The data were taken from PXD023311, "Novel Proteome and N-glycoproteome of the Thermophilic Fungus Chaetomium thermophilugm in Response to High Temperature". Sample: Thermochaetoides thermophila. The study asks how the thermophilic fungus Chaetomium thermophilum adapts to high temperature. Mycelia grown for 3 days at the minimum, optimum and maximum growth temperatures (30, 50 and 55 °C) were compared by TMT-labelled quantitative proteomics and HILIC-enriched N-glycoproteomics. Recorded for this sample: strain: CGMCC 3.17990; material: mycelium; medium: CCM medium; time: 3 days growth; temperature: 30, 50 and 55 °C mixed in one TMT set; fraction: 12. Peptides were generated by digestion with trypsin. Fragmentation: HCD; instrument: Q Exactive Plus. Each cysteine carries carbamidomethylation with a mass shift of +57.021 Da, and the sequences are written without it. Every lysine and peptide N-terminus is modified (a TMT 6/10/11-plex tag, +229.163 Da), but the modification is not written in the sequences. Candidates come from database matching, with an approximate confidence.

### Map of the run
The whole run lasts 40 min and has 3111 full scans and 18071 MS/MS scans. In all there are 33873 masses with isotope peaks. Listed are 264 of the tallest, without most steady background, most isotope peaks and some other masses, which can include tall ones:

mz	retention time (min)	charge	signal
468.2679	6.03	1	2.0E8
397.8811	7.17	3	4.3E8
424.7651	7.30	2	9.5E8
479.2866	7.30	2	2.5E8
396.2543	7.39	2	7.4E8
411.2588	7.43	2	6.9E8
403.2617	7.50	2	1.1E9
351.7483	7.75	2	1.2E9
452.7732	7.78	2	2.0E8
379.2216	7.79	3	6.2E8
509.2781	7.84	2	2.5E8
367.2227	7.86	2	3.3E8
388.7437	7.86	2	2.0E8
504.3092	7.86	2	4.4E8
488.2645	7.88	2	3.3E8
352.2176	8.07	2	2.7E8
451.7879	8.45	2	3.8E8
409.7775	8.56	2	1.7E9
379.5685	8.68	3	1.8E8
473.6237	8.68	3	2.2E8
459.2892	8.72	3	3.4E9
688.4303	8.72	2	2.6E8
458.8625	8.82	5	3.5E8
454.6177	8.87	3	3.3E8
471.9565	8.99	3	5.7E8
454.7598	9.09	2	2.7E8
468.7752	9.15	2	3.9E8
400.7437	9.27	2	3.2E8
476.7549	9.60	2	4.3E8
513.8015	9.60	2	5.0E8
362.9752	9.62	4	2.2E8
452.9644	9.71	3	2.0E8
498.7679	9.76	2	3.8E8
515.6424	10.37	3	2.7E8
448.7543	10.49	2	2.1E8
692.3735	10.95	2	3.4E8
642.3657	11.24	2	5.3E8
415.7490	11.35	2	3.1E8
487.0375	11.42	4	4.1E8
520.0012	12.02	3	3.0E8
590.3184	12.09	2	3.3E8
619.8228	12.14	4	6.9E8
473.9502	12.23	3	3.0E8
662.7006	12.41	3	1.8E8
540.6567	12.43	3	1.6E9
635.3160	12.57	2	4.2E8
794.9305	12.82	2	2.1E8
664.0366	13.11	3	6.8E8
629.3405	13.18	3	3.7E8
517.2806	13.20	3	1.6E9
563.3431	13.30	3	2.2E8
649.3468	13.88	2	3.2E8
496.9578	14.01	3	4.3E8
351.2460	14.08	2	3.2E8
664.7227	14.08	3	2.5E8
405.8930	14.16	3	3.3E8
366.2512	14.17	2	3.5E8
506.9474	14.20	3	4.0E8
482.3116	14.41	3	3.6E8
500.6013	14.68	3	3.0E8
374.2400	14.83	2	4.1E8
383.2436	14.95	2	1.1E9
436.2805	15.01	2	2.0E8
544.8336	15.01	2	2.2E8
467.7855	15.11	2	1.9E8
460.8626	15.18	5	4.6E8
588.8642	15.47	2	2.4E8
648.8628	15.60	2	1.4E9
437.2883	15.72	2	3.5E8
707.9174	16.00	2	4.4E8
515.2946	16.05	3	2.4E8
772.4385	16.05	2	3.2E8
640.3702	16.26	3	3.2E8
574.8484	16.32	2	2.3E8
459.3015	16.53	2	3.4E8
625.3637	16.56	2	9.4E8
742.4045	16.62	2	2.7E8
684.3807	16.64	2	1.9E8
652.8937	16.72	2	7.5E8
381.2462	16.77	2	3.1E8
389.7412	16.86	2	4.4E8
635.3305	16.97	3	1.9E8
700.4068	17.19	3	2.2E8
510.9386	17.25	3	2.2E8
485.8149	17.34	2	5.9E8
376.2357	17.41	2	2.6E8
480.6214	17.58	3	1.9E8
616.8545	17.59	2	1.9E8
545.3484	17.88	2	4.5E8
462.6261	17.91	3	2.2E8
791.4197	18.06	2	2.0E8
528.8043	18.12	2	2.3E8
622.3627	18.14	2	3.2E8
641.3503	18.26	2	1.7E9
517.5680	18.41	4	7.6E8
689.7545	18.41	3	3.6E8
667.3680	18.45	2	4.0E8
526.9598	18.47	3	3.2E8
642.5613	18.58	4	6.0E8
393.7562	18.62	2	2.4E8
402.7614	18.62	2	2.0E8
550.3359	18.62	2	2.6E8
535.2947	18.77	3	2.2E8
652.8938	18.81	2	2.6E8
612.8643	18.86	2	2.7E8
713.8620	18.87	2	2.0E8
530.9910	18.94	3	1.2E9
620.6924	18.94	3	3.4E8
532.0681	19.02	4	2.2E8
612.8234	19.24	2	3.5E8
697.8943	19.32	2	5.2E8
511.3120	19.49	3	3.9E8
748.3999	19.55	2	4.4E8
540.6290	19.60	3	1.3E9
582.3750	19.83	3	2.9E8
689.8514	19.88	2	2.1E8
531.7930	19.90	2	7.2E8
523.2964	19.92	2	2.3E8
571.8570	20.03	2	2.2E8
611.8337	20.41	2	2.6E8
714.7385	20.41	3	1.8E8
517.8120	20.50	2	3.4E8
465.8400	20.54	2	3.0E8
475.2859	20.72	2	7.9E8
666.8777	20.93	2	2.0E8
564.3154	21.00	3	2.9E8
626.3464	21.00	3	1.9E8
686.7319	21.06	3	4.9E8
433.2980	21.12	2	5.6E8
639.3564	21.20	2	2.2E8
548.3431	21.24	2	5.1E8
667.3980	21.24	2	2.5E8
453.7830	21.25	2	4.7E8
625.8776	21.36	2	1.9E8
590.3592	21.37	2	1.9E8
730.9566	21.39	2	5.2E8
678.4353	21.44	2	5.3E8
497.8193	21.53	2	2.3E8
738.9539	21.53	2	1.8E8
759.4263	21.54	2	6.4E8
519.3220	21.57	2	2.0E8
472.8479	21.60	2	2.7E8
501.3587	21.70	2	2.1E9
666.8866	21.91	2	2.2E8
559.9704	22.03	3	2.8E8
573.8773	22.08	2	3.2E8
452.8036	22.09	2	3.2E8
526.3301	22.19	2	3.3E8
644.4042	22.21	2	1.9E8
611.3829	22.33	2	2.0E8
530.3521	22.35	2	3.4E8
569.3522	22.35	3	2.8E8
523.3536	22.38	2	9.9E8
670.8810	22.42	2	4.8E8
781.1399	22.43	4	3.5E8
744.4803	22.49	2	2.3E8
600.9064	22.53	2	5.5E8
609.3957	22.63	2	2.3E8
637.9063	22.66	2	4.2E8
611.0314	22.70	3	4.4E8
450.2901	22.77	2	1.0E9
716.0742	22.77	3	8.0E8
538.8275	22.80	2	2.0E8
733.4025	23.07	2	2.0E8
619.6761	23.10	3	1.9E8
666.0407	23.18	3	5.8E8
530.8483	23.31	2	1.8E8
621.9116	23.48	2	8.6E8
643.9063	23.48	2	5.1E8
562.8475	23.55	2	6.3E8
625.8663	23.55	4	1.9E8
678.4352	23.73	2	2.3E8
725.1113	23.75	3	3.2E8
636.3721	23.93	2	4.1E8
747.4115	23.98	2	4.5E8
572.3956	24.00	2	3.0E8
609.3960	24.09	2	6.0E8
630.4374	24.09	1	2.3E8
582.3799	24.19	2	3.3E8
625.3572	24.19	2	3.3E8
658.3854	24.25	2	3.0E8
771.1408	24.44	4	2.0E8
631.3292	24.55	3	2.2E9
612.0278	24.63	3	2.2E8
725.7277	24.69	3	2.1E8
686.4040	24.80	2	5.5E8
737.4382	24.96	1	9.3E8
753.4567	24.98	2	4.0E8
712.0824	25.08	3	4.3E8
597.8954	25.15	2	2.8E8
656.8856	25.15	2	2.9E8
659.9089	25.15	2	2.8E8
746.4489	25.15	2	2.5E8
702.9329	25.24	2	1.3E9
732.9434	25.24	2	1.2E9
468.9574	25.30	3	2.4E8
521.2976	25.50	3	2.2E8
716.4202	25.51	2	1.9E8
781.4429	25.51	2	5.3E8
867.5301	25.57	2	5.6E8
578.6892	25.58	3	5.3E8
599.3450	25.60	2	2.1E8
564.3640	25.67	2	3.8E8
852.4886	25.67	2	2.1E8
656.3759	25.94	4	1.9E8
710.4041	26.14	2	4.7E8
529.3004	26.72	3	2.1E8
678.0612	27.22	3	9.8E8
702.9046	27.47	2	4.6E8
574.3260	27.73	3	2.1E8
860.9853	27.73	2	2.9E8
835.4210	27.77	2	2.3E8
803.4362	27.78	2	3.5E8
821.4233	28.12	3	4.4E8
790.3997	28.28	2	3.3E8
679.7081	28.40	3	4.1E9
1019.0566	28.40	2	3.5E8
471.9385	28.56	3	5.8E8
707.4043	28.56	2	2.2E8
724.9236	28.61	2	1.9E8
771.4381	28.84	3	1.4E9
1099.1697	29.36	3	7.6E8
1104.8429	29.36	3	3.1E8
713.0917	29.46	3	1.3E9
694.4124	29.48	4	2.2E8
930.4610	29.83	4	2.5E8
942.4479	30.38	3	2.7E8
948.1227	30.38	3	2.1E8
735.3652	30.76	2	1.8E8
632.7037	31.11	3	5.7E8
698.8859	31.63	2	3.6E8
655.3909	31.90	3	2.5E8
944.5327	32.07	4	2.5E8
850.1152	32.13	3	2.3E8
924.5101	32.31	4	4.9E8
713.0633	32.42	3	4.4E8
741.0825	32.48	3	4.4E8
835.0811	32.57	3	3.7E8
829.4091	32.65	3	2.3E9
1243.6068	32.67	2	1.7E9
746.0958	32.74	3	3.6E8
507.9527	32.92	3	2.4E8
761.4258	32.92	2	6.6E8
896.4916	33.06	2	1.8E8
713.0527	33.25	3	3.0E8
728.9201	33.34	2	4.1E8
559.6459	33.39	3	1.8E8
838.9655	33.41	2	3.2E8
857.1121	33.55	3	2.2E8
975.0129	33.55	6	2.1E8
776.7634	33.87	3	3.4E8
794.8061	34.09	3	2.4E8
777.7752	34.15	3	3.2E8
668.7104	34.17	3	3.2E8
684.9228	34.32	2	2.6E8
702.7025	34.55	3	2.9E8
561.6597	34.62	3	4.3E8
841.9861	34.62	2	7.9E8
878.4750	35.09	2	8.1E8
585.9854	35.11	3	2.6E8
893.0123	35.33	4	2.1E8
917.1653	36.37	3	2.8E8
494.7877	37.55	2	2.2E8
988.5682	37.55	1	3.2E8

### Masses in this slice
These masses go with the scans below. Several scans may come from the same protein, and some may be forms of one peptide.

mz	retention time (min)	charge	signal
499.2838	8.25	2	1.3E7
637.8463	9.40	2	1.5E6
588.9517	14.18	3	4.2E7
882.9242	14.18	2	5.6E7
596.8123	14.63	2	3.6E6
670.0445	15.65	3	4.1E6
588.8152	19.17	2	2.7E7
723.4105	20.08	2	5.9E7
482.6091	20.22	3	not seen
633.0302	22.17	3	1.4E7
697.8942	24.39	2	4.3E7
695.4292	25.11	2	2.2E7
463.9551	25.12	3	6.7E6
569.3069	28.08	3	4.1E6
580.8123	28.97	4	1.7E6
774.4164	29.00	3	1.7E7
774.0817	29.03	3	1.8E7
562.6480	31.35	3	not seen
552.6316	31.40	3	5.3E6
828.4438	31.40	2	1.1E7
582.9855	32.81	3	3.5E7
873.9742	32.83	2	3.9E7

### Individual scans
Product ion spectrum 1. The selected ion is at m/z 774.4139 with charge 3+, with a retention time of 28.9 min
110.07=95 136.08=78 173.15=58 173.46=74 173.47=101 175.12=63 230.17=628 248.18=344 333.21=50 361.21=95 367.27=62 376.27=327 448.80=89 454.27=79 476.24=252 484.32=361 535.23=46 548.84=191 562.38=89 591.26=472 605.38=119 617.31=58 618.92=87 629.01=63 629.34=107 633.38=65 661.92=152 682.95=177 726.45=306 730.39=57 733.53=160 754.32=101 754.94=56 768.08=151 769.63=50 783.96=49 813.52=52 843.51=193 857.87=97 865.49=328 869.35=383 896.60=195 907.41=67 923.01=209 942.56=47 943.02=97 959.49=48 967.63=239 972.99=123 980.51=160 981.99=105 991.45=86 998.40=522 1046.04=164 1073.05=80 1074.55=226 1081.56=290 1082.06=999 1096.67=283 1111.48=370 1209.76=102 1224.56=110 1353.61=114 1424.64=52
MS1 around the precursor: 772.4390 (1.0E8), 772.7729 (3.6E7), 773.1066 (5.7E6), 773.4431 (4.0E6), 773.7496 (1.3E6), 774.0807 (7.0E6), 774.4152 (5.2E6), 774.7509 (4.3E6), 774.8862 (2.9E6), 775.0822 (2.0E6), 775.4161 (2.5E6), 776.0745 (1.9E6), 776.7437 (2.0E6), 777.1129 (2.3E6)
Explained peaks:
m/z 136.08: immonium Y
m/z 230.17: whole tag
m/z 333.21: a1
m/z 361.21: b1
m/z 367.27: y2^2
m/z 376.27: y1
m/z 448.80: y3^2
m/z 476.24: b2
m/z 484.32: y4^2
m/z 548.84: y5^2
m/z 591.26: b3
m/z 605.38: y6^2
m/z 661.92: y7^2
m/z 726.45: y8^2
m/z 733.53: y2
m/z 754.32: b4
m/z 768.08: parent-H2O^3
m/z 783.96: y9^2
m/z 865.49: y10^2
m/z 869.35: b5
m/z 896.60: y3
m/z 923.01: y11^2
m/z 967.63: y4
m/z 972.99: b12^2
m/z 980.51: y12^2
m/z 998.40: b6
m/z 1096.67: y5
m/z 1111.48: b7
m/z 1209.76: y6
m/z 1224.56: b8
m/z 1353.61: b9
m/z 1424.64: b10
Leading candidate: MDDYDELIEAYKK selected as M+1, firm

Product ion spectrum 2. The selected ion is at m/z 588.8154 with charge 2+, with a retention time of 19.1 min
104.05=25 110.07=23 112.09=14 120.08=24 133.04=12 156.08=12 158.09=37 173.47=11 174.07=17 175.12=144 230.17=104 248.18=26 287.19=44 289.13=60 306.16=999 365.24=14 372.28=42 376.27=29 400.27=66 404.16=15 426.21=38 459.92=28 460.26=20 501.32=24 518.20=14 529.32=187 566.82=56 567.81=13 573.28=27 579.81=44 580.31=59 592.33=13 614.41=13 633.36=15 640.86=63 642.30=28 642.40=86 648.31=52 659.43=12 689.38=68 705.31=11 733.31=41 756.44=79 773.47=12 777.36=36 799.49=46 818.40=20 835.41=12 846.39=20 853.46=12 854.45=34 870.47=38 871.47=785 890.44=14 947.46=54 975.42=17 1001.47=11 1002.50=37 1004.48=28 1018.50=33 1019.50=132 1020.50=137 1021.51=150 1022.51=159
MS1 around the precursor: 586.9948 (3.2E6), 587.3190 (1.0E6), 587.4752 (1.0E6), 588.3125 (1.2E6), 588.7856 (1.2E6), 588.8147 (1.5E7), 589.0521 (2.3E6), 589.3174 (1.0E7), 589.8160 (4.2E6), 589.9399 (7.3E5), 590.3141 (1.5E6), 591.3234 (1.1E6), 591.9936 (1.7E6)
Explained peaks:
m/z 104.05: immonium M
m/z 112.09: immonium R-NH3
m/z 158.09: y1-NH3
m/z 175.12: y1
m/z 230.17: whole tag
m/z 287.19: b1
m/z 289.13: y2-NH3
m/z 306.16: y2
m/z 372.28: a2
m/z 400.27: b2
m/z 404.16: y3-NH3
m/z 501.32: a3
m/z 518.20: y4-NH3
m/z 529.32: b3
m/z 579.81: parent-H2O^2
m/z 580.31: parent-NH3^2
m/z 614.41: a4
m/z 642.40: b4
m/z 648.31: y5
m/z 756.44: b5
m/z 777.36: y6
m/z 853.46: b6-H2O
m/z 854.45: b6-NH3
m/z 871.47: b6
m/z 890.44: y7
Leading candidate: GIELNDMR, firm

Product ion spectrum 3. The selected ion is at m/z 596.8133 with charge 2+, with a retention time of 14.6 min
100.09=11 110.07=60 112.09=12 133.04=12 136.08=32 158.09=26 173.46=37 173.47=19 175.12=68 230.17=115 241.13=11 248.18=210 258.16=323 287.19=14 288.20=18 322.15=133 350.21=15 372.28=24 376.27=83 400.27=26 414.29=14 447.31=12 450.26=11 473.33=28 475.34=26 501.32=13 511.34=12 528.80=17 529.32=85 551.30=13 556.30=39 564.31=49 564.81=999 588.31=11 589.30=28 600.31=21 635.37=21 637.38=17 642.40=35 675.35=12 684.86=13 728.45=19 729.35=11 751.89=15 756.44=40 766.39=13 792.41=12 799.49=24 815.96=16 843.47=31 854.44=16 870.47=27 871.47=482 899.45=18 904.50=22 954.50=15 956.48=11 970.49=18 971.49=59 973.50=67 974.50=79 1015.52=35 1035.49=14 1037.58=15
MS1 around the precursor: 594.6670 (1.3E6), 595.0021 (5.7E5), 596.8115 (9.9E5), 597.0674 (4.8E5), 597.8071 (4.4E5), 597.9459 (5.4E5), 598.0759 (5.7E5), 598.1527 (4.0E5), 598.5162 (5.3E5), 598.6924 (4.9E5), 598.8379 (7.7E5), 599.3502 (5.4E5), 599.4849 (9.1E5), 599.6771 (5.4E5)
Relative to scan 2, this peptide measures about 16.00 Da heavier. Recurring here: scan 2's b1, b2, b3, b4, b5, b6 and y1. Shifted by that mass: scan 2's y2 to 322.15.
Explained peaks:
m/z 112.09: immonium R-NH3
m/z 158.09: y1-NH3
m/z 175.12: y1
m/z 230.17: whole tag
m/z 258.16: y2-CH4SO
m/z 287.19: b1
m/z 322.15: y2
m/z 372.28: a2
m/z 400.27: b2
m/z 501.32: a3
m/z 529.32: b3
m/z 564.81: parent-CH4SO^2
m/z 600.31: y5-CH4SO
m/z 642.40: b4
m/z 728.45: a5
m/z 729.35: y6-CH4SO
m/z 756.44: b5
m/z 843.47: a6
m/z 854.44: b6-NH3
m/z 871.47: b6
Leading candidate: GIELNDM(ox)R, firm

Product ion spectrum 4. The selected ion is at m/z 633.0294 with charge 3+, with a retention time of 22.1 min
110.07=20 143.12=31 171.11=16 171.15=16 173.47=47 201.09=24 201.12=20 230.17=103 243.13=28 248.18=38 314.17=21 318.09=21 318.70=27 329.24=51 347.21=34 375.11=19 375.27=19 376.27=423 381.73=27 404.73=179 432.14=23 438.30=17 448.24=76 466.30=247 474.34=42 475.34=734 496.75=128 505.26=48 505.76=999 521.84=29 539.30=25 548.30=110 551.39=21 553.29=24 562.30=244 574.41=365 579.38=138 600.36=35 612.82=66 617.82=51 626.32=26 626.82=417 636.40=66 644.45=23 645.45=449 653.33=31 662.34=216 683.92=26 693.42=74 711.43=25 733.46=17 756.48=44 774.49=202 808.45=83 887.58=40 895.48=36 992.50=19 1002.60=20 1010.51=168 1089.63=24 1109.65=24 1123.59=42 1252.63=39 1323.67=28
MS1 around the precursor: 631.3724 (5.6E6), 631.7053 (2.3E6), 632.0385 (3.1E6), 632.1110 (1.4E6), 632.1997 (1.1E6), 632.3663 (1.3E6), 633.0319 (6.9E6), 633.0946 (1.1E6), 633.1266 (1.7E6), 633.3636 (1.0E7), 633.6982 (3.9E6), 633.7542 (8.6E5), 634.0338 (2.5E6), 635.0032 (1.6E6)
Explained peaks:
m/z 110.07: immonium H
m/z 143.12: int. IG-CO
m/z 171.11: int. IG
m/z 201.09: int. EA
m/z 230.17: whole tag
m/z 243.13: int. LE
m/z 314.17: int. LEA
m/z 318.09: int. N(deam)SD
m/z 318.70: b4^2
m/z 329.24: b1
m/z 347.21: b5^2
m/z 375.11: int. GN(deam)SD
m/z 376.27: y1
m/z 404.73: b6^2
m/z 438.30: a2
m/z 448.24: b7^2
m/z 466.30: b2
m/z 475.34: y2
m/z 496.75: b8-H2O^2
m/z 505.76: b8^2
m/z 551.39: a3
m/z 553.29: b9-H2O^2
m/z 562.30: b9^2
m/z 574.41: y3
m/z 579.38: b3
m/z 617.82: b10-H2O^2
m/z 626.82: b10^2
m/z 636.40: b4
m/z 645.45: y4
m/z 653.33: b11-H2O^2
m/z 662.34: b11^2
m/z 693.42: b5
m/z 756.48: y5-H2O
m/z 774.49: y5
m/z 808.45: b6
m/z 887.58: y6
m/z 895.48: b7
m/z 992.50: b8-H2O
m/z 1002.60: y7
m/z 1010.51: b8
m/z 1089.63: y8
m/z 1123.59: b9
m/z 1252.63: b10
m/z 1323.67: b11
Leading candidate: VHIGGN(deam)SDLEAVVK, firm

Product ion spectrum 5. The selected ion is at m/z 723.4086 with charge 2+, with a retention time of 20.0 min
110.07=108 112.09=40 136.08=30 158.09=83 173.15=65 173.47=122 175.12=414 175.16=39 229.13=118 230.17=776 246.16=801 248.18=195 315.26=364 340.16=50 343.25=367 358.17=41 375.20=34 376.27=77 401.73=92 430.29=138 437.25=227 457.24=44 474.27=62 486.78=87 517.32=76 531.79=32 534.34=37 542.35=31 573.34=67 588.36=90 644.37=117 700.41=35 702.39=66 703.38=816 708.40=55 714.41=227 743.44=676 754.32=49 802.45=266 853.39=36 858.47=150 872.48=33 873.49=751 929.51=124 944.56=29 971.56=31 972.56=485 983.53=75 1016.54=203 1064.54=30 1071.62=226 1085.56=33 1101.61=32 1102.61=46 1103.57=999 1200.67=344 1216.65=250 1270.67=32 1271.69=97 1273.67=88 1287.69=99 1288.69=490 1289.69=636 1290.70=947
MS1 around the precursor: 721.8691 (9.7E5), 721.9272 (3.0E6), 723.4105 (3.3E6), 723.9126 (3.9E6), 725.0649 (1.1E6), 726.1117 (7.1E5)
Explained peaks:
m/z 112.09: immonium R-NH3
m/z 158.09: y1-NH3
m/z 175.12: y1
m/z 229.13: y2-NH3
m/z 230.17: whole tag
m/z 246.16: y2
m/z 315.26: a1
m/z 343.25: b1
m/z 358.17: y3-NH3
m/z 375.20: y3
m/z 430.29: b2
m/z 457.24: y4-NH3
m/z 474.27: y4
m/z 517.32: b3
m/z 573.34: y5
m/z 588.36: b4
m/z 644.37: y6
m/z 703.38: b5
m/z 714.41: parent-H2O^2
m/z 743.44: y7
m/z 802.45: b6
m/z 858.47: y8
m/z 873.49: b7
m/z 929.51: y9
m/z 944.56: a8
m/z 972.56: b8
m/z 1016.54: y10
m/z 1071.62: b9
m/z 1085.56: y11-H2O
m/z 1103.57: y11
m/z 1200.67: b10
m/z 1271.69: b11
Leading candidate: ISSADVAVVEAR, firm

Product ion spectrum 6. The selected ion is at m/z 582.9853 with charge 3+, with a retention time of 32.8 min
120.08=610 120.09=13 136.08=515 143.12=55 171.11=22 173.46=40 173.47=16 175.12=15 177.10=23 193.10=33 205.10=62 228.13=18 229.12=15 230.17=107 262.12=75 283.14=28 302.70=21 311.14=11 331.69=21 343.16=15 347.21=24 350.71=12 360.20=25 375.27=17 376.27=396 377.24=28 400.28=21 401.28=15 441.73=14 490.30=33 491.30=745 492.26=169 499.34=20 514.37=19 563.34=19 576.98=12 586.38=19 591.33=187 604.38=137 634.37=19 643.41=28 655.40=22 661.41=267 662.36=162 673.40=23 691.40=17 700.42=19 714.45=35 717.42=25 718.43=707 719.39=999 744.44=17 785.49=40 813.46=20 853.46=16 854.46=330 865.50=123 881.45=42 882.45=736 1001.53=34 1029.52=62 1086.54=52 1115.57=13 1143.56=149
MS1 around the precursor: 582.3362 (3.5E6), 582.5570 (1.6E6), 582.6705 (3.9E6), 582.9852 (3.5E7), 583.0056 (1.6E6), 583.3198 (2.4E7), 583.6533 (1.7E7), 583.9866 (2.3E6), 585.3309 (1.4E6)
Explained peaks:
m/z 120.08: immonium F
m/z 136.08: immonium Y
m/z 143.12: int. VA-CO
m/z 171.11: int. VA
m/z 177.10: int. FG-CO
m/z 205.10: int. FG
m/z 228.13: int. VAG
m/z 229.12: int. LD
m/z 230.17: whole tag
m/z 262.12: int. FGG
m/z 283.14: int. YF-CO
m/z 302.70: y3^2
m/z 311.14: int. YF
m/z 343.16: int. DVAG
m/z 350.71: y5-H2O^2
m/z 376.27: y1
m/z 377.24: b1
m/z 491.30: y2
m/z 492.26: b2
m/z 563.34: a3
m/z 576.98: parent-H2O^3
m/z 586.38: y3-H2O
m/z 591.33: b3
m/z 604.38: y3
m/z 661.41: y4
m/z 691.40: a5
m/z 700.42: y5-H2O
m/z 718.43: y5
m/z 719.39: b5
m/z 854.46: a6
m/z 865.50: y6
m/z 882.45: b6
m/z 1001.53: a7
m/z 1029.52: b7
m/z 1086.54: b8
m/z 1115.57: a9
m/z 1143.56: b9
Leading candidate: FDVAGYFGGLDK, firm
Likely interfering peptide: AVVSSASEAAELLLR/3 at m/z 582.34, with y1 175.12, b2 400.28, y3 401.28, b3 499.34, y4 514.37, y5 643.41, b5 673.40, y6 714.45, b6 744.44, y7 785.49

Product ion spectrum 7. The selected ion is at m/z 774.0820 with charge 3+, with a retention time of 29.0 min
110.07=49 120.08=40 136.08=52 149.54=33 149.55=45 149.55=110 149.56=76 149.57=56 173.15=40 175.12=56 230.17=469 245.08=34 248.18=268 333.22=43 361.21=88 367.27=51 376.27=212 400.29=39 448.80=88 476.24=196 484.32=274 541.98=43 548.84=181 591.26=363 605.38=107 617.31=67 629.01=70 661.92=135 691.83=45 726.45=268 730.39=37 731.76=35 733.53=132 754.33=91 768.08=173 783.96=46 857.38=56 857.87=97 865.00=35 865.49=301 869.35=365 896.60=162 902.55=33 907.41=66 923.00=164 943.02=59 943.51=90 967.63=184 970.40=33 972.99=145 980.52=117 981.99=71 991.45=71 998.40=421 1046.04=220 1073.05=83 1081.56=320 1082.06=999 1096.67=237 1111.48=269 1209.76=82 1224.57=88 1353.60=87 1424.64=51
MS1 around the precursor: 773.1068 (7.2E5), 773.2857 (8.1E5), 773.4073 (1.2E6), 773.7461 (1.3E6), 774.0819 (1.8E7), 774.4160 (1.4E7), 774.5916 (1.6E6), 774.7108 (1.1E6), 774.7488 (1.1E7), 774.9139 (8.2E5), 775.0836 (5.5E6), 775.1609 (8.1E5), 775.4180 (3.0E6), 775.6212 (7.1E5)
Explained peaks:
m/z 136.08: immonium Y
m/z 230.17: whole tag
m/z 245.08: int. DE
m/z 333.22: a1
m/z 361.21: b1
m/z 367.27: y2^2
m/z 376.27: y1
m/z 448.80: y3^2
m/z 476.24: b2
m/z 484.32: y4^2
m/z 548.84: y5^2
m/z 591.26: b3
m/z 605.38: y6^2
m/z 661.92: y7^2
m/z 726.45: y8^2
m/z 733.53: y2
m/z 754.33: b4
m/z 768.08: parent-H2O^3
m/z 783.96: y9^2
m/z 865.49: y10^2
m/z 869.35: b5
m/z 896.60: y3
m/z 923.00: y11^2
m/z 967.63: y4
m/z 970.40: a6
m/z 972.99: b12^2
m/z 980.52: y12^2
m/z 998.40: b6
m/z 1096.67: y5
m/z 1111.48: b7
m/z 1209.76: y6
m/z 1224.57: b8
m/z 1353.60: b9
m/z 1424.64: b10
Leading candidate: MDDYDELIEAYKK, firm

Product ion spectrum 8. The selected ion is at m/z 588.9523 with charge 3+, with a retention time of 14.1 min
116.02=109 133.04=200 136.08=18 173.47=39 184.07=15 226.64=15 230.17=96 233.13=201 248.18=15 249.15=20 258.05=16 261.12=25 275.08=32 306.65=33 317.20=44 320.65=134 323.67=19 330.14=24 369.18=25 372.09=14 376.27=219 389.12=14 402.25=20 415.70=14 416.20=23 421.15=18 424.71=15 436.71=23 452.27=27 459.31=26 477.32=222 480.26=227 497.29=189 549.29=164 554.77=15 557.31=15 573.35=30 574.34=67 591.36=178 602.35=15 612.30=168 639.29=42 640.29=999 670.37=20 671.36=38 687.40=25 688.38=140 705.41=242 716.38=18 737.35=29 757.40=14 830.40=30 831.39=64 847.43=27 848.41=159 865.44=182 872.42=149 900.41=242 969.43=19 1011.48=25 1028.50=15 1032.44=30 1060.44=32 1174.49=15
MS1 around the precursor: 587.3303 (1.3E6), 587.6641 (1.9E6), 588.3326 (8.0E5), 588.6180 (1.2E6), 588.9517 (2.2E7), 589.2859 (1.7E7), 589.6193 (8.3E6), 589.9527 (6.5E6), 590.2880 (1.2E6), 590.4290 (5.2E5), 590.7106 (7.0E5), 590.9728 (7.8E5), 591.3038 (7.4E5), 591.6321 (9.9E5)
Explained peaks:
m/z 133.04: immonium C(cam)
m/z 136.08: immonium Y
m/z 230.17: whole tag
m/z 233.13: int. PY-CO
m/z 261.12: int. PY
m/z 275.08: int. CN
m/z 317.20: b1
m/z 330.14: int. NNT
m/z 376.27: y1
m/z 389.12: int. CNN
m/z 421.15: int. YCP
m/z 424.71: y5-NH3^2
m/z 452.27: a2
m/z 459.31: y2-H2O
m/z 477.32: y2
m/z 480.26: b2
m/z 554.77: y7-NH3^2
m/z 573.35: y3-H2O
m/z 574.34: y3-NH3
m/z 591.36: y3
m/z 612.30: a3
m/z 640.29: b3
m/z 687.40: y4-H2O
m/z 688.38: y4-NH3
m/z 705.41: y4
m/z 737.35: b4
m/z 847.43: y5-H2O
m/z 848.41: y5-NH3
m/z 865.44: y5
m/z 872.42: a5
m/z 900.41: b5
m/z 1011.48: y6-NH3
m/z 1028.50: y6
m/z 1032.44: a6
m/z 1060.44: b6
m/z 1174.49: b7
Leading candidate: SYCPYCNNTK, firm

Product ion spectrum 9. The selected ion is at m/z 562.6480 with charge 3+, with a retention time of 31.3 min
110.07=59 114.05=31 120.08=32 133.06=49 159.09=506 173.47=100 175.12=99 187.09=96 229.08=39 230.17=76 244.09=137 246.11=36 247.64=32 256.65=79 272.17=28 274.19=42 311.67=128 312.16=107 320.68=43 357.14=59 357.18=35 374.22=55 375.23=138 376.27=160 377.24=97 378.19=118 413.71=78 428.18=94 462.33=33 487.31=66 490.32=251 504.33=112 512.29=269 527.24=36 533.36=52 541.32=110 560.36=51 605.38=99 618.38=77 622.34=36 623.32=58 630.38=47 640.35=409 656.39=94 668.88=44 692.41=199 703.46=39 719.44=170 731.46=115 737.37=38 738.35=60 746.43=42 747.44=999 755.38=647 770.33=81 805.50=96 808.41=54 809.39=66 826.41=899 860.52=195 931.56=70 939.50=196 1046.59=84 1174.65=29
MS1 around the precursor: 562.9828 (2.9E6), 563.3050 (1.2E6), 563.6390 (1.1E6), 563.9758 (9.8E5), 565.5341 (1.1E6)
Explained peaks:
m/z 110.07: immonium H
m/z 120.08: immonium F
m/z 159.09: immonium W
m/z 175.12: y1
m/z 230.17: whole tag
m/z 244.09: int. N(deam)Q
m/z 247.64: y4-H2O^2
m/z 256.65: y4^2
m/z 274.19: y2
m/z 311.67: y5-H2O^2
m/z 312.16: y5-NH3^2
m/z 320.68: y5^2
m/z 375.23: y3
m/z 377.24: b1
m/z 378.19: y6^2
m/z 413.71: y7^2
m/z 462.33: a2
m/z 490.32: b2
m/z 512.29: y4
m/z 533.36: a3
m/z 622.34: y5-H2O
m/z 623.32: y5-NH3
m/z 640.35: y5
m/z 719.44: a4
m/z 737.37: y6-H2O
m/z 738.35: y6-NH3
m/z 747.44: b4
m/z 755.38: y6
m/z 808.41: y7-H2O
m/z 809.39: y7-NH3
m/z 826.41: y7
m/z 860.52: b5
m/z 931.56: b6
m/z 939.50: y8
m/z 1046.59: b7
m/z 1174.65: b8
Leading candidate: FLAWLAN(deam)QHTVR, firm

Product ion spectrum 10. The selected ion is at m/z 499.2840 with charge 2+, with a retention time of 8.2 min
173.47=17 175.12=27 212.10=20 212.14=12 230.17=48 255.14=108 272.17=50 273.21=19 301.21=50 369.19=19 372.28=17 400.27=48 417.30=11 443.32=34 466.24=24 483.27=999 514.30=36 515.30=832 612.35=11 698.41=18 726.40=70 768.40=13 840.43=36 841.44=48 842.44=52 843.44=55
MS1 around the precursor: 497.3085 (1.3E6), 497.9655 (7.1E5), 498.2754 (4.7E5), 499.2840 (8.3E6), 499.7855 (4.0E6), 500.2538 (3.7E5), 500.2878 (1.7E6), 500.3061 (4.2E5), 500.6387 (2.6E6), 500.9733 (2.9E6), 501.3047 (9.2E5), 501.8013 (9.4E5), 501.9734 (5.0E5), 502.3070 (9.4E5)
Explained peaks:
m/z 175.12: y1
m/z 212.10: int. PN
m/z 230.17: whole tag
m/z 255.14: y2-NH3
m/z 272.17: y2
m/z 273.21: a1
m/z 301.21: b1
m/z 369.19: y3-NH3
m/z 372.28: a2
m/z 400.27: b2
m/z 466.24: y4-NH3
m/z 483.27: y4
m/z 515.30: b3
m/z 612.35: b4
m/z 698.41: a5
m/z 726.40: b5
Leading candidate: AVDPNPR, firm

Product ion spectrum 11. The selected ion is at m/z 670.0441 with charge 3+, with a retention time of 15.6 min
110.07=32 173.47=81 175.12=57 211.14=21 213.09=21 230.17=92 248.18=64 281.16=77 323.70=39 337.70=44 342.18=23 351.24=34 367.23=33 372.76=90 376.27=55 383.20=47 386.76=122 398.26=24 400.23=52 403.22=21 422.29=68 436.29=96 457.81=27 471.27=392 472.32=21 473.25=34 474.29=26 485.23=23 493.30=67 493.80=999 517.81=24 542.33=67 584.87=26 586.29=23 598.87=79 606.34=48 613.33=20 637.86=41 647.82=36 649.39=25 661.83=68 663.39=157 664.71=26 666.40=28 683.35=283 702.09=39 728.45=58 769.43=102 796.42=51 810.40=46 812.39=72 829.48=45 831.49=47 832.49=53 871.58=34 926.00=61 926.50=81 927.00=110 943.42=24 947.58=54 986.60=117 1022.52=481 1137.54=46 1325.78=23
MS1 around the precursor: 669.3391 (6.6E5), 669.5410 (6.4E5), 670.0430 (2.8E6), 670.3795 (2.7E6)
Explained peaks:
m/z 175.12: y1
m/z 211.14: int. PL
m/z 213.09: int. DP
m/z 230.17: whole tag
m/z 342.18: y7^2
m/z 351.24: b2^2
m/z 383.20: y4-NH3
m/z 386.76: b3^2
m/z 400.23: y4
m/z 436.29: b4^2
m/z 471.27: y5
m/z 493.80: b5^2
m/z 542.33: b6^2
m/z 586.29: y6
m/z 598.87: b7^2
m/z 663.39: b8^2
m/z 683.35: y7
m/z 769.43: b10^2
m/z 812.39: y8
m/z 871.58: b4
m/z 986.60: b5
m/z 1022.52: y10
m/z 1325.78: b8
Leading candidate: KNAVDPLEPDAPGAR, firm

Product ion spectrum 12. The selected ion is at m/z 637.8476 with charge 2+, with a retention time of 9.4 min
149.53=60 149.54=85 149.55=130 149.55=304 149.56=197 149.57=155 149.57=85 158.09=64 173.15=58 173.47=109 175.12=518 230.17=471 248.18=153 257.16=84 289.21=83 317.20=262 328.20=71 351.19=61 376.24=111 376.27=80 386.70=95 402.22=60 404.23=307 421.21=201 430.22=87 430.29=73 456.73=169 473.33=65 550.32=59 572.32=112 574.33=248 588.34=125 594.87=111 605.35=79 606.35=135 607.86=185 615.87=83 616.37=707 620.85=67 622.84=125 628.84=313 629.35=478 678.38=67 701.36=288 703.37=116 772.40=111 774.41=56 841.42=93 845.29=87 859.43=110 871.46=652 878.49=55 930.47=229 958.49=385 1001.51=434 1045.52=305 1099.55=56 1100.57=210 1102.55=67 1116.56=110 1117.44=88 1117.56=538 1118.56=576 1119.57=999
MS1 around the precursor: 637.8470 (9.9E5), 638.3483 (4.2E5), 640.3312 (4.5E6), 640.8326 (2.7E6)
Explained peaks:
m/z 158.09: y1-NH3
m/z 175.12: y1
m/z 230.17: whole tag
m/z 257.16: y2-NH3
m/z 289.21: a1
m/z 317.20: b1
m/z 328.20: y3-NH3
m/z 376.24: a2
m/z 404.23: b2
m/z 572.32: b4
m/z 574.33: y6
m/z 628.84: parent-H2O^2
m/z 701.36: b5
m/z 703.37: y7
m/z 772.40: b6
m/z 774.41: y8
m/z 841.42: b7-H2O
m/z 859.43: b7
m/z 871.46: y9
m/z 930.47: b8
m/z 958.49: y10
m/z 1001.51: b9
m/z 1100.57: b10
Leading candidate: SSPAEASAAVR, firm

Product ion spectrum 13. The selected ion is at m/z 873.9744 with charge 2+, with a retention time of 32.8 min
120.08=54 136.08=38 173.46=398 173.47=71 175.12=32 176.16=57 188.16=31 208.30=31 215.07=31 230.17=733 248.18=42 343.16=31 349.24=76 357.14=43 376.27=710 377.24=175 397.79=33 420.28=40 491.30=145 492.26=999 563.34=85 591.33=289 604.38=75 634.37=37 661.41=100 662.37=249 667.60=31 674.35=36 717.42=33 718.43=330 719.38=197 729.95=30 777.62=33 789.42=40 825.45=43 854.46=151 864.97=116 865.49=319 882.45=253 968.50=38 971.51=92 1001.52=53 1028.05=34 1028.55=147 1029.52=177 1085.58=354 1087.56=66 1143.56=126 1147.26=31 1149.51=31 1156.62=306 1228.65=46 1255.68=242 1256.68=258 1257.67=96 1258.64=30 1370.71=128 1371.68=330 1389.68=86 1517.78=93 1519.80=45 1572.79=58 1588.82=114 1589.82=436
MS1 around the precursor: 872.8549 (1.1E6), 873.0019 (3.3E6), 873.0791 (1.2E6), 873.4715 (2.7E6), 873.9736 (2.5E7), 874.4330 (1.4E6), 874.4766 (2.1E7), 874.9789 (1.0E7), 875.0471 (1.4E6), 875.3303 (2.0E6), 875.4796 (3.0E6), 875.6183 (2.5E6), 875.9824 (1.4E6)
The same neutral mass as scan 6, in a different charge state and at about the same time. Shared peaks include that scan's b7, b9, y1, y2, y3, y4, y5 and y6.
Explained peaks:
m/z 120.08: immonium F
m/z 136.08: immonium Y
m/z 230.17: whole tag
m/z 343.16: int. DVAG
m/z 349.24: a1
m/z 376.27: y1
m/z 377.24: b1
m/z 491.30: y2
m/z 492.26: b2
m/z 563.34: a3
m/z 591.33: b3
m/z 604.38: y3
m/z 634.37: a4
m/z 661.41: y4
m/z 662.37: b4
m/z 718.43: y5
m/z 719.38: b5
m/z 854.46: a6
m/z 864.97: parent-H2O^2
m/z 865.49: y6
m/z 882.45: b6
m/z 1001.52: a7
m/z 1028.55: y7
m/z 1029.52: b7
m/z 1085.58: y8
m/z 1143.56: b9
m/z 1156.62: y9
m/z 1255.68: y10
m/z 1256.68: y10 isotope
m/z 1370.71: y11
m/z 1371.68: b11
Leading candidate: FDVAGYFGGLDK, firm

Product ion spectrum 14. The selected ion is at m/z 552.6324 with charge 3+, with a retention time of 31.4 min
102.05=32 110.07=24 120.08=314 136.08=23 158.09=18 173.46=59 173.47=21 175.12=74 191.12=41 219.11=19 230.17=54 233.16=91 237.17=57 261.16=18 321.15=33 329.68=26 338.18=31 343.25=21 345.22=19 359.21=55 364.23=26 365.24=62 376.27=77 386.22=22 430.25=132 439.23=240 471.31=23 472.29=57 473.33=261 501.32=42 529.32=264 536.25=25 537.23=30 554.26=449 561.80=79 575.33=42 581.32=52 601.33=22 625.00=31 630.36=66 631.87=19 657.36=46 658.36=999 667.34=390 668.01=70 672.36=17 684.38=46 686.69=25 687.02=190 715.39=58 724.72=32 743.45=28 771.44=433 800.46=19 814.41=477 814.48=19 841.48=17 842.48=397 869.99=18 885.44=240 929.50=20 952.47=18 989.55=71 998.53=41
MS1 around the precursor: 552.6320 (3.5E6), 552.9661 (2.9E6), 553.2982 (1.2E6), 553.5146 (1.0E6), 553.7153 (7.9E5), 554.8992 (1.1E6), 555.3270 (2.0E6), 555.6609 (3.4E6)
Explained peaks:
m/z 102.05: immonium E
m/z 120.08: immonium F
m/z 136.08: immonium Y
m/z 158.09: y1-NH3
m/z 175.12: y1
m/z 191.12: int. AF-CO
m/z 219.11: int. AF
m/z 230.17: whole tag
m/z 233.16: int. FI-CO
m/z 261.16: int. FI
m/z 321.15: y2-NH3
m/z 338.18: y2
m/z 359.21: b1
m/z 430.25: b2
m/z 439.23: y3
m/z 501.32: a3
m/z 529.32: b3
m/z 536.25: y4-H2O
m/z 537.23: y4-NH3
m/z 554.26: y4
m/z 630.36: a4
m/z 658.36: b4
m/z 667.34: y5
m/z 743.45: a5
m/z 771.44: b5
m/z 814.41: y6
m/z 814.48: a6
m/z 842.48: b6
m/z 885.44: y7
m/z 989.55: b7
m/z 998.53: y8
Leading candidate: EAVELAFIDTYR, firm

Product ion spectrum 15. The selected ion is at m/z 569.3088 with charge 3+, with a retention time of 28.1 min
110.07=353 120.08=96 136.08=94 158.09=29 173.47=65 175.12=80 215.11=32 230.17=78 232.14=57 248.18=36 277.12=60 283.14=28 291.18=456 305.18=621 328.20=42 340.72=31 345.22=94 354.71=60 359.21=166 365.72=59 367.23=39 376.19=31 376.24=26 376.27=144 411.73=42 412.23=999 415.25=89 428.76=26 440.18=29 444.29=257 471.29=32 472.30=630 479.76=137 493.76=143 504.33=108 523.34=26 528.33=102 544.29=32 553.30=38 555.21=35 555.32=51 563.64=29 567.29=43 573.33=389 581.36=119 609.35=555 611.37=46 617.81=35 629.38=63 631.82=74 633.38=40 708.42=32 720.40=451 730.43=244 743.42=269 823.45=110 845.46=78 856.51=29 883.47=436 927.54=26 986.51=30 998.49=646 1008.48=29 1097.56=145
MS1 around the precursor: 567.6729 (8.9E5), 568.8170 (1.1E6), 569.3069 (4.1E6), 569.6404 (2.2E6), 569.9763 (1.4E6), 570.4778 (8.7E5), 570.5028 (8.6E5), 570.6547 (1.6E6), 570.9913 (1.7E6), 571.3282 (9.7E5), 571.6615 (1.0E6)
Explained peaks:
m/z 110.07: immonium H
m/z 120.08: immonium F
m/z 136.08: immonium Y
m/z 158.09: y1-NH3
m/z 175.12: y1
m/z 215.11: y2-NH3
m/z 230.17: whole tag
m/z 232.14: y2
m/z 277.12: int. FE
m/z 305.18: b3^2
m/z 328.20: y3-NH3
m/z 345.22: y3
m/z 354.71: b4^2
m/z 359.21: b1
m/z 376.19: int. FEV
m/z 412.23: b5^2
m/z 440.18: int. YFE
m/z 444.29: y4
m/z 472.30: b2
m/z 493.76: b6^2
m/z 555.21: int. DYFE
m/z 555.32: y5-H2O
m/z 563.64: parent-NH3^3
m/z 567.29: b7^2
m/z 573.33: y5
m/z 581.36: a3
m/z 609.35: b3
m/z 617.81: y10^2
m/z 631.82: b8^2
m/z 708.42: b4
m/z 720.40: y6
m/z 823.45: b5
m/z 883.47: y7
m/z 986.51: b6
m/z 998.49: y8
m/z 1097.56: y9
Leading candidate: ELHVDYFEVLGR, firm

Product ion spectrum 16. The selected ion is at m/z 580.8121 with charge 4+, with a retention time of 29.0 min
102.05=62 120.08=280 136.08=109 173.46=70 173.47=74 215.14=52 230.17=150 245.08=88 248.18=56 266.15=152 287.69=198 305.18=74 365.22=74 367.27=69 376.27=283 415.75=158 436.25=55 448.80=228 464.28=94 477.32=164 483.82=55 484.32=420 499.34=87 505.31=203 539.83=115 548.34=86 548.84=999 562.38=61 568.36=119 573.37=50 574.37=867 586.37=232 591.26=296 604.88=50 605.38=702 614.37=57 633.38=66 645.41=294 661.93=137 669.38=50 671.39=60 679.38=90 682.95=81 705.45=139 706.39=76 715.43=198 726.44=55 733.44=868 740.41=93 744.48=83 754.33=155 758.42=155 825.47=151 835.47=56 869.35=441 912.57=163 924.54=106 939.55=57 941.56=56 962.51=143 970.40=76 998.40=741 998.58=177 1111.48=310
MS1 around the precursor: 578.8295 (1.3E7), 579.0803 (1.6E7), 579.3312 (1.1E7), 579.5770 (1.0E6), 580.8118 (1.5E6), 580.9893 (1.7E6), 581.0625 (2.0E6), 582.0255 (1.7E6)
Same neutral mass as scan 7, in a different charge state and at about the same time. Shared peaks include scan 7's y1, y2^2, y3^2, y4^2, y5^2, y6^2, y7^2 and y8^2.
Explained peaks:
m/z 102.05: immonium E
m/z 136.08: immonium Y
m/z 230.17: whole tag
m/z 245.08: int. DE
m/z 367.27: y2^2
m/z 376.27: y1
m/z 448.80: y3^2
m/z 484.32: y4^2
m/z 539.83: y5-H2O^2
m/z 548.84: y5^2
m/z 591.26: b3
m/z 605.38: y6^2
m/z 661.93: y7^2
m/z 726.44: y8^2
m/z 754.33: b4
m/z 869.35: b5
m/z 970.40: a6
m/z 998.40: b6
m/z 1111.48: b7
Leading candidate: MDDYDELIEAYKK, firm
Likely interfering peptide: GVLSFPPAVAPTK/3 at m/z 581.36, with y2 477.32, b3 499.34, y3 574.37, b4 586.37, y4 645.41, b5 733.44, y5 744.48, y7 912.57, b8 998.58

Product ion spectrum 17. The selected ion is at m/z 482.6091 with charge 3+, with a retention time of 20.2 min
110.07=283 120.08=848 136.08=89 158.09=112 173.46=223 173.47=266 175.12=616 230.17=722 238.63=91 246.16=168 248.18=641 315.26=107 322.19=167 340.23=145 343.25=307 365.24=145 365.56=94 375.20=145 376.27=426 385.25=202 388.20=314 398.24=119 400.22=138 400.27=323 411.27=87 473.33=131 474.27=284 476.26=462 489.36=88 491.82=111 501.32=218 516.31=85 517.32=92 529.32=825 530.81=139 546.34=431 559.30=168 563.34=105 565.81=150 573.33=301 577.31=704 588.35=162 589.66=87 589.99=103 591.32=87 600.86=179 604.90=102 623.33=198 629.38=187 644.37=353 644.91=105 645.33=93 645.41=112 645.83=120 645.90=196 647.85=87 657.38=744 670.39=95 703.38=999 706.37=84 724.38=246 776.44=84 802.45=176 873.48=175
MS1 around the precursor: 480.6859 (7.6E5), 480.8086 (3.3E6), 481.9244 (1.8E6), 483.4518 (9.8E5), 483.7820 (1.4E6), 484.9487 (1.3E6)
The same neutral mass as scan 5, at another charge and at about the same time. Shared peaks include that scan's b6, b7, y1, y2, y3, y4, y5 and y6.
Explained peaks:
m/z 158.09: y1-NH3
m/z 175.12: y1
m/z 230.17: whole tag
m/z 246.16: y2
m/z 315.26: a1
m/z 343.25: b1
m/z 375.20: y3
m/z 474.27: y4
m/z 517.32: b3
m/z 573.33: y5
m/z 588.35: b4
m/z 644.37: y6
m/z 703.38: b5
m/z 802.45: b6
m/z 873.48: b7
Leading candidate: ISSADVAVVEAR, firm

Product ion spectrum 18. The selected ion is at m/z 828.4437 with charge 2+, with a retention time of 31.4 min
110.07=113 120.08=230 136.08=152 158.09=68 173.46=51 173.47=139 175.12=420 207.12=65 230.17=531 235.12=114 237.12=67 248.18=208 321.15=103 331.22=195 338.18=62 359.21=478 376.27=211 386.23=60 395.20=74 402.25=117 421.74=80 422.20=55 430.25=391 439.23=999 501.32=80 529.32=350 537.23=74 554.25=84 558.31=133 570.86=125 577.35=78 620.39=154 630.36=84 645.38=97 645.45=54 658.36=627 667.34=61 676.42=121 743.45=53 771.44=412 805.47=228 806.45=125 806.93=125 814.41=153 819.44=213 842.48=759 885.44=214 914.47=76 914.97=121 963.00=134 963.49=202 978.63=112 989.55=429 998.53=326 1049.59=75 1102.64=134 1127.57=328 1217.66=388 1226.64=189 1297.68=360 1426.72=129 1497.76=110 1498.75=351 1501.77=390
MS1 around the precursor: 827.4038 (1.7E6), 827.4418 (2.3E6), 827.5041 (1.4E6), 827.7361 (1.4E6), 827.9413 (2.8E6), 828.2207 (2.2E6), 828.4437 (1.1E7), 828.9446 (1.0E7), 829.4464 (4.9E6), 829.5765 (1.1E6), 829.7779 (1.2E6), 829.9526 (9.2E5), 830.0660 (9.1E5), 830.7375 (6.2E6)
The same neutral mass as scan 14, at another charge and at about the same time. Shared peaks include scan 14's y1, y2, y3, y4, y5, y6, y7 and y8.
Explained peaks:
m/z 120.08: immonium F
m/z 136.08: immonium Y
m/z 158.09: y1-NH3
m/z 175.12: y1
m/z 230.17: whole tag
m/z 321.15: y2-NH3
m/z 331.22: a1
m/z 338.18: y2
m/z 359.21: b1
m/z 402.25: a2
m/z 422.20: y3-NH3
m/z 430.25: b2
m/z 439.23: y3
m/z 501.32: a3
m/z 529.32: b3
m/z 537.23: y4-NH3
m/z 554.25: y4
m/z 630.36: a4
m/z 658.36: b4
m/z 667.34: y5
m/z 743.45: a5
m/z 771.44: b5
m/z 814.41: y6
m/z 819.44: parent-H2O^2
m/z 842.48: b6
m/z 885.44: y7
m/z 989.55: b7
m/z 998.53: y8
m/z 1102.64: b8
m/z 1127.57: y9
m/z 1217.66: b9
m/z 1226.64: y10
m/z 1297.68: y11
Leading candidate: EAVELAFIDTYR, firm

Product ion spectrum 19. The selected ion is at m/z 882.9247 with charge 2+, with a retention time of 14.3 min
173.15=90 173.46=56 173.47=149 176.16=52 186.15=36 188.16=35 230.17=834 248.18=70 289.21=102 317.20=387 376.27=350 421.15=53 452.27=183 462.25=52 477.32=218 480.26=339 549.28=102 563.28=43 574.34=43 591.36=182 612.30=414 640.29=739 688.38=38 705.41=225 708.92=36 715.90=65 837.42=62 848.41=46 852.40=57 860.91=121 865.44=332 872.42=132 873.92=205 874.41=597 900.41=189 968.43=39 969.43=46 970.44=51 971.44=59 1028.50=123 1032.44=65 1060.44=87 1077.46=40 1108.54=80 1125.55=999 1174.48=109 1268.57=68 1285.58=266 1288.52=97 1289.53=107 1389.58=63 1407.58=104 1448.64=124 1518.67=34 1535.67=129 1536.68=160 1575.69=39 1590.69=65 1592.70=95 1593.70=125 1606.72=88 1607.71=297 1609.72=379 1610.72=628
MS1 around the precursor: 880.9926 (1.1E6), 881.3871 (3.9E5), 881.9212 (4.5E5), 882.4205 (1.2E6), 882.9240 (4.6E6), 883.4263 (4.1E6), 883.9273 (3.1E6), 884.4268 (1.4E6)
The same neutral mass as scan 8, in a different charge state and at about the same time. Recurring here: that scan's b6, b7, y1, y2, y3, y4, y5 and y6.
Explained peaks:
m/z 230.17: whole tag
m/z 289.21: a1
m/z 317.20: b1
m/z 376.27: y1
m/z 421.15: int. YCP
m/z 452.27: a2
m/z 462.25: b2-H2O
m/z 477.32: y2
m/z 480.26: b2
m/z 563.28: y7^2
m/z 574.34: y3-NH3
m/z 591.36: y3
m/z 612.30: a3
m/z 640.29: b3
m/z 688.38: y4-NH3
m/z 705.41: y4
m/z 848.41: y5-NH3
m/z 865.44: y5
m/z 872.42: a5
m/z 873.92: parent-H2O^2
m/z 874.41: parent-NH3^2
m/z 900.41: b5
m/z 1028.50: y6
m/z 1032.44: a6
m/z 1060.44: b6
m/z 1108.54: y7-NH3
m/z 1125.55: y7
m/z 1174.48: b7
m/z 1285.58: y8
m/z 1288.52: b8
m/z 1289.53: b8 isotope
m/z 1389.58: b9
m/z 1448.64: y9
Leading candidate: SYCPYCNNTK, firm

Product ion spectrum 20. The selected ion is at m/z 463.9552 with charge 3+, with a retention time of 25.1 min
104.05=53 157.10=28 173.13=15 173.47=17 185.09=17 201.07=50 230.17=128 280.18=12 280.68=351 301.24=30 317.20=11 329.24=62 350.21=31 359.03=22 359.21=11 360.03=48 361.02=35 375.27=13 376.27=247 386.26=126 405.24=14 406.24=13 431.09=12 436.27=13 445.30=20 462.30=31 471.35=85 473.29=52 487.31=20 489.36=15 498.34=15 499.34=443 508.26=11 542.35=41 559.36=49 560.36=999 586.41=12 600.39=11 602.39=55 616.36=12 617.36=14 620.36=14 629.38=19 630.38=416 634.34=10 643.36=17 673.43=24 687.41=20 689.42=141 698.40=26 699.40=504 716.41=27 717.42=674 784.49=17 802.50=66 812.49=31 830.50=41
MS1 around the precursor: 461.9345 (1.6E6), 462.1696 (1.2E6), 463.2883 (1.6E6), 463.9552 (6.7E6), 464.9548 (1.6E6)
Explained peaks:
m/z 104.05: immonium M
m/z 157.10: int. PS-CO
m/z 185.09: int. PS
m/z 230.17: whole tag
m/z 280.68: y3^2
m/z 301.24: a1
m/z 329.24: b1
m/z 376.27: y1
m/z 386.26: b2
m/z 445.30: y2-H2O
m/z 471.35: a3
m/z 499.34: b3
m/z 542.35: y3-H2O
m/z 560.36: y3
m/z 602.39: a4
m/z 630.38: b4
m/z 689.42: a5
m/z 699.40: b5-H2O
m/z 717.42: b5
m/z 802.50: a6
m/z 812.49: b6-H2O
m/z 830.50: b6
Leading candidate: VGLMSIPSK, firm

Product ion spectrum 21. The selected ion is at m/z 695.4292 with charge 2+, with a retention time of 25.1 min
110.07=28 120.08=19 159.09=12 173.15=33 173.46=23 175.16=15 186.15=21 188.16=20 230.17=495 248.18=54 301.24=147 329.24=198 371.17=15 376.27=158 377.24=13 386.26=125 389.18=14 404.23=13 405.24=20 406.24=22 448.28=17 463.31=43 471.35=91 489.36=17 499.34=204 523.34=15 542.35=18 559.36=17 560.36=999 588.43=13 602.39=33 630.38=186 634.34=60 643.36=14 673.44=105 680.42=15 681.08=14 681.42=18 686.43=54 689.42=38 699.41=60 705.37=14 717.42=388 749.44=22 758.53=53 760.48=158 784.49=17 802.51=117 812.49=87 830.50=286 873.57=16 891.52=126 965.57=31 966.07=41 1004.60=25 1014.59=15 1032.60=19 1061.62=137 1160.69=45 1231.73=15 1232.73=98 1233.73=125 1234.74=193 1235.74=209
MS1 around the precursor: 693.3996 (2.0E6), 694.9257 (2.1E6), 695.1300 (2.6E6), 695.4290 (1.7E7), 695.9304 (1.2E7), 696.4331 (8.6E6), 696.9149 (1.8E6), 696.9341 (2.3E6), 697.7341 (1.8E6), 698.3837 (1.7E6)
The same neutral mass as scan 20, in a different charge state and at about the same time. Recurring here: that scan's b1, b2, b3, b4, b5, b6, y1 and y3.
Explained peaks:
m/z 230.17: whole tag
m/z 301.24: a1
m/z 329.24: b1
m/z 376.27: y1
m/z 386.26: b2
m/z 389.18: int. GLMS
m/z 463.31: y2
m/z 471.35: a3
m/z 499.34: b3
m/z 542.35: y3-H2O
m/z 560.36: y3
m/z 602.39: a4
m/z 630.38: b4
m/z 673.44: y4
m/z 686.43: parent-H2O^2
m/z 689.42: a5
m/z 699.41: b5-H2O
m/z 717.42: b5
m/z 760.48: y5
m/z 802.51: a6
m/z 812.49: b6-H2O
m/z 830.50: b6
m/z 891.52: y6
m/z 1004.60: y7
m/z 1014.59: b8
m/z 1061.62: y8
Leading candidate: VGLMSIPSK, firm

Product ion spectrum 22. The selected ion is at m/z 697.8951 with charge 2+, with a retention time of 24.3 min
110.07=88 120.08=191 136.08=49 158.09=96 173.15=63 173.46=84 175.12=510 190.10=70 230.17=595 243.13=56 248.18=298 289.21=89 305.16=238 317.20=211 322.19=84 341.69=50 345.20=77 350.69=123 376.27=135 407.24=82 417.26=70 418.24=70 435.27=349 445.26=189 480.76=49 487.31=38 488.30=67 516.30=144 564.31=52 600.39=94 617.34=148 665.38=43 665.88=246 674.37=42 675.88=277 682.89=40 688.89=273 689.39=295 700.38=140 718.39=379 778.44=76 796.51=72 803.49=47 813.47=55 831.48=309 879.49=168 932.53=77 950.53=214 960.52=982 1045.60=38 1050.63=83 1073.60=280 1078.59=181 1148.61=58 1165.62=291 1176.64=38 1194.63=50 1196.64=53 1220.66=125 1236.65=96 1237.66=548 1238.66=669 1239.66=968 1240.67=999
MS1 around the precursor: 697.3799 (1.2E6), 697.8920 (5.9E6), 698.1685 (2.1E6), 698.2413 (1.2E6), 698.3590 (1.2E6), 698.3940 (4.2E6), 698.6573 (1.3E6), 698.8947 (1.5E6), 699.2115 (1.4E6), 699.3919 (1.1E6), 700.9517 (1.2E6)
Explained peaks:
m/z 120.08: immonium F
m/z 158.09: y1-NH3
m/z 175.12: y1
m/z 230.17: whole tag
m/z 243.13: int. LE
m/z 289.21: a1
m/z 305.16: y2-NH3
m/z 317.20: b1
m/z 322.19: y2
m/z 417.26: a2
m/z 418.24: y3-NH3
m/z 435.27: y3
m/z 445.26: b2
m/z 488.30: a3
m/z 516.30: b3
m/z 564.31: y4
m/z 617.34: b4
m/z 688.89: parent-H2O^2
m/z 689.39: parent-NH3^2
m/z 700.38: b5-H2O
m/z 718.39: b5
m/z 778.44: y6
m/z 813.47: b6-H2O
m/z 831.48: b6
m/z 879.49: y7
m/z 932.53: y8-H2O
m/z 950.53: y8
m/z 960.52: b7
m/z 1045.60: a8
m/z 1073.60: b8
m/z 1078.59: y9
m/z 1220.66: b9
Leading candidate: SQATTLEIFR, firm

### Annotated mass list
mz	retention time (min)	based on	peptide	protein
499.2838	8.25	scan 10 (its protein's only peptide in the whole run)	AVDPNPR	Uncharacterized protein (G0S9T7) (rests on one peptide)
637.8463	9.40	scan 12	SSPAEASAAVR	PRT1
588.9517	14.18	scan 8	SYCPYCNNTK	Glutaredoxin domain-containing protein (G0SH63)
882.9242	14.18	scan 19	SYCPYCNNTK	Glutaredoxin domain-containing protein (G0SH63)
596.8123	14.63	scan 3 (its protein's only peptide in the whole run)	GIELNDM(ox)R	Large ribosomal subunit protein mL67 (G0S4G5) (rests on one peptide)
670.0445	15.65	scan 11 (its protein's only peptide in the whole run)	KNAVDPLEPDAPGAR	Monopolin complex subunit Csm1/Pcs1 C-terminal domain-containing protein (G0S653) (rests on one peptide)
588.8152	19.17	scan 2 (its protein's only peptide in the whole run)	GIELNDMR	Large ribosomal subunit protein mL67 (G0S4G5) (rests on one peptide)
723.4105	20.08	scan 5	ISSADVAVVEAR	PRT1
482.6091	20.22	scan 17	ISSADVAVVEAR	PRT1
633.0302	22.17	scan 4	VHIGGN(deam)SDLEAVVK	Glutaredoxin domain-containing protein (G0SH63)
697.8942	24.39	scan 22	SQATTLEIFR	PRT1
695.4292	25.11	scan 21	VGLMSIPSK	PRT1
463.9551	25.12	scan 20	VGLMSIPSK	PRT1
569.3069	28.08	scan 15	ELHVDYFEVLGR	asparagine--tRNA ligase (G0SHG6)
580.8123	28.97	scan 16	MDDYDELIEAYKK	asparagine--tRNA ligase (G0SHG6)
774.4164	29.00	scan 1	MDDYDELIEAYKK selected as M+1	asparagine--tRNA ligase (G0SHG6)
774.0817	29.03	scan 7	MDDYDELIEAYKK	asparagine--tRNA ligase (G0SHG6)
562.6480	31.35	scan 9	FLAWLAN(deam)QHTVR	asparagine--tRNA ligase (G0SHG6)
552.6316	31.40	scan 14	EAVELAFIDTYR	asparagine--tRNA ligase (G0SHG6)
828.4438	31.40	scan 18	EAVELAFIDTYR	asparagine--tRNA ligase (G0SHG6)
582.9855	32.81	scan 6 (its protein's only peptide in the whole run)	FDVAGYFGGLDK	5-hydroxyisourate hydrolase (G0SFD3) (rests on one peptide)
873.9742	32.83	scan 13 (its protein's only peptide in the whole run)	FDVAGYFGGLDK	5-hydroxyisourate hydrolase (G0SFD3) (rests on one peptide)

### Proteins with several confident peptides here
- Scans 1, 7, 9, 14, 15, 16 and 18: 4 peptides of asparagine--tRNA ligase (CTHT_0069950, G0SHG6, Chaetomium thermophilum). These scans cover residues 231-242, 286-297, 518-530 and 562-573 of its 587 residues.
- Scans 4, 8 and 19: 2 peptides of Glutaredoxin domain-containing protein (CTHT_0068860, G0SH63, Chaetomium thermophilum). These scans cover residues 23-32 and 77-90 of its 108 residues.
- Scans 5, 12, 17, 20, 21 and 22: 4 peptides of Eukaryotic translation initiation factor 3 subunit B (PRT1, G0RXS6, Chaetomium thermophilum). These scans cover residues 98-108, 392-400, 438-447 and 667-678 of its 746 residues.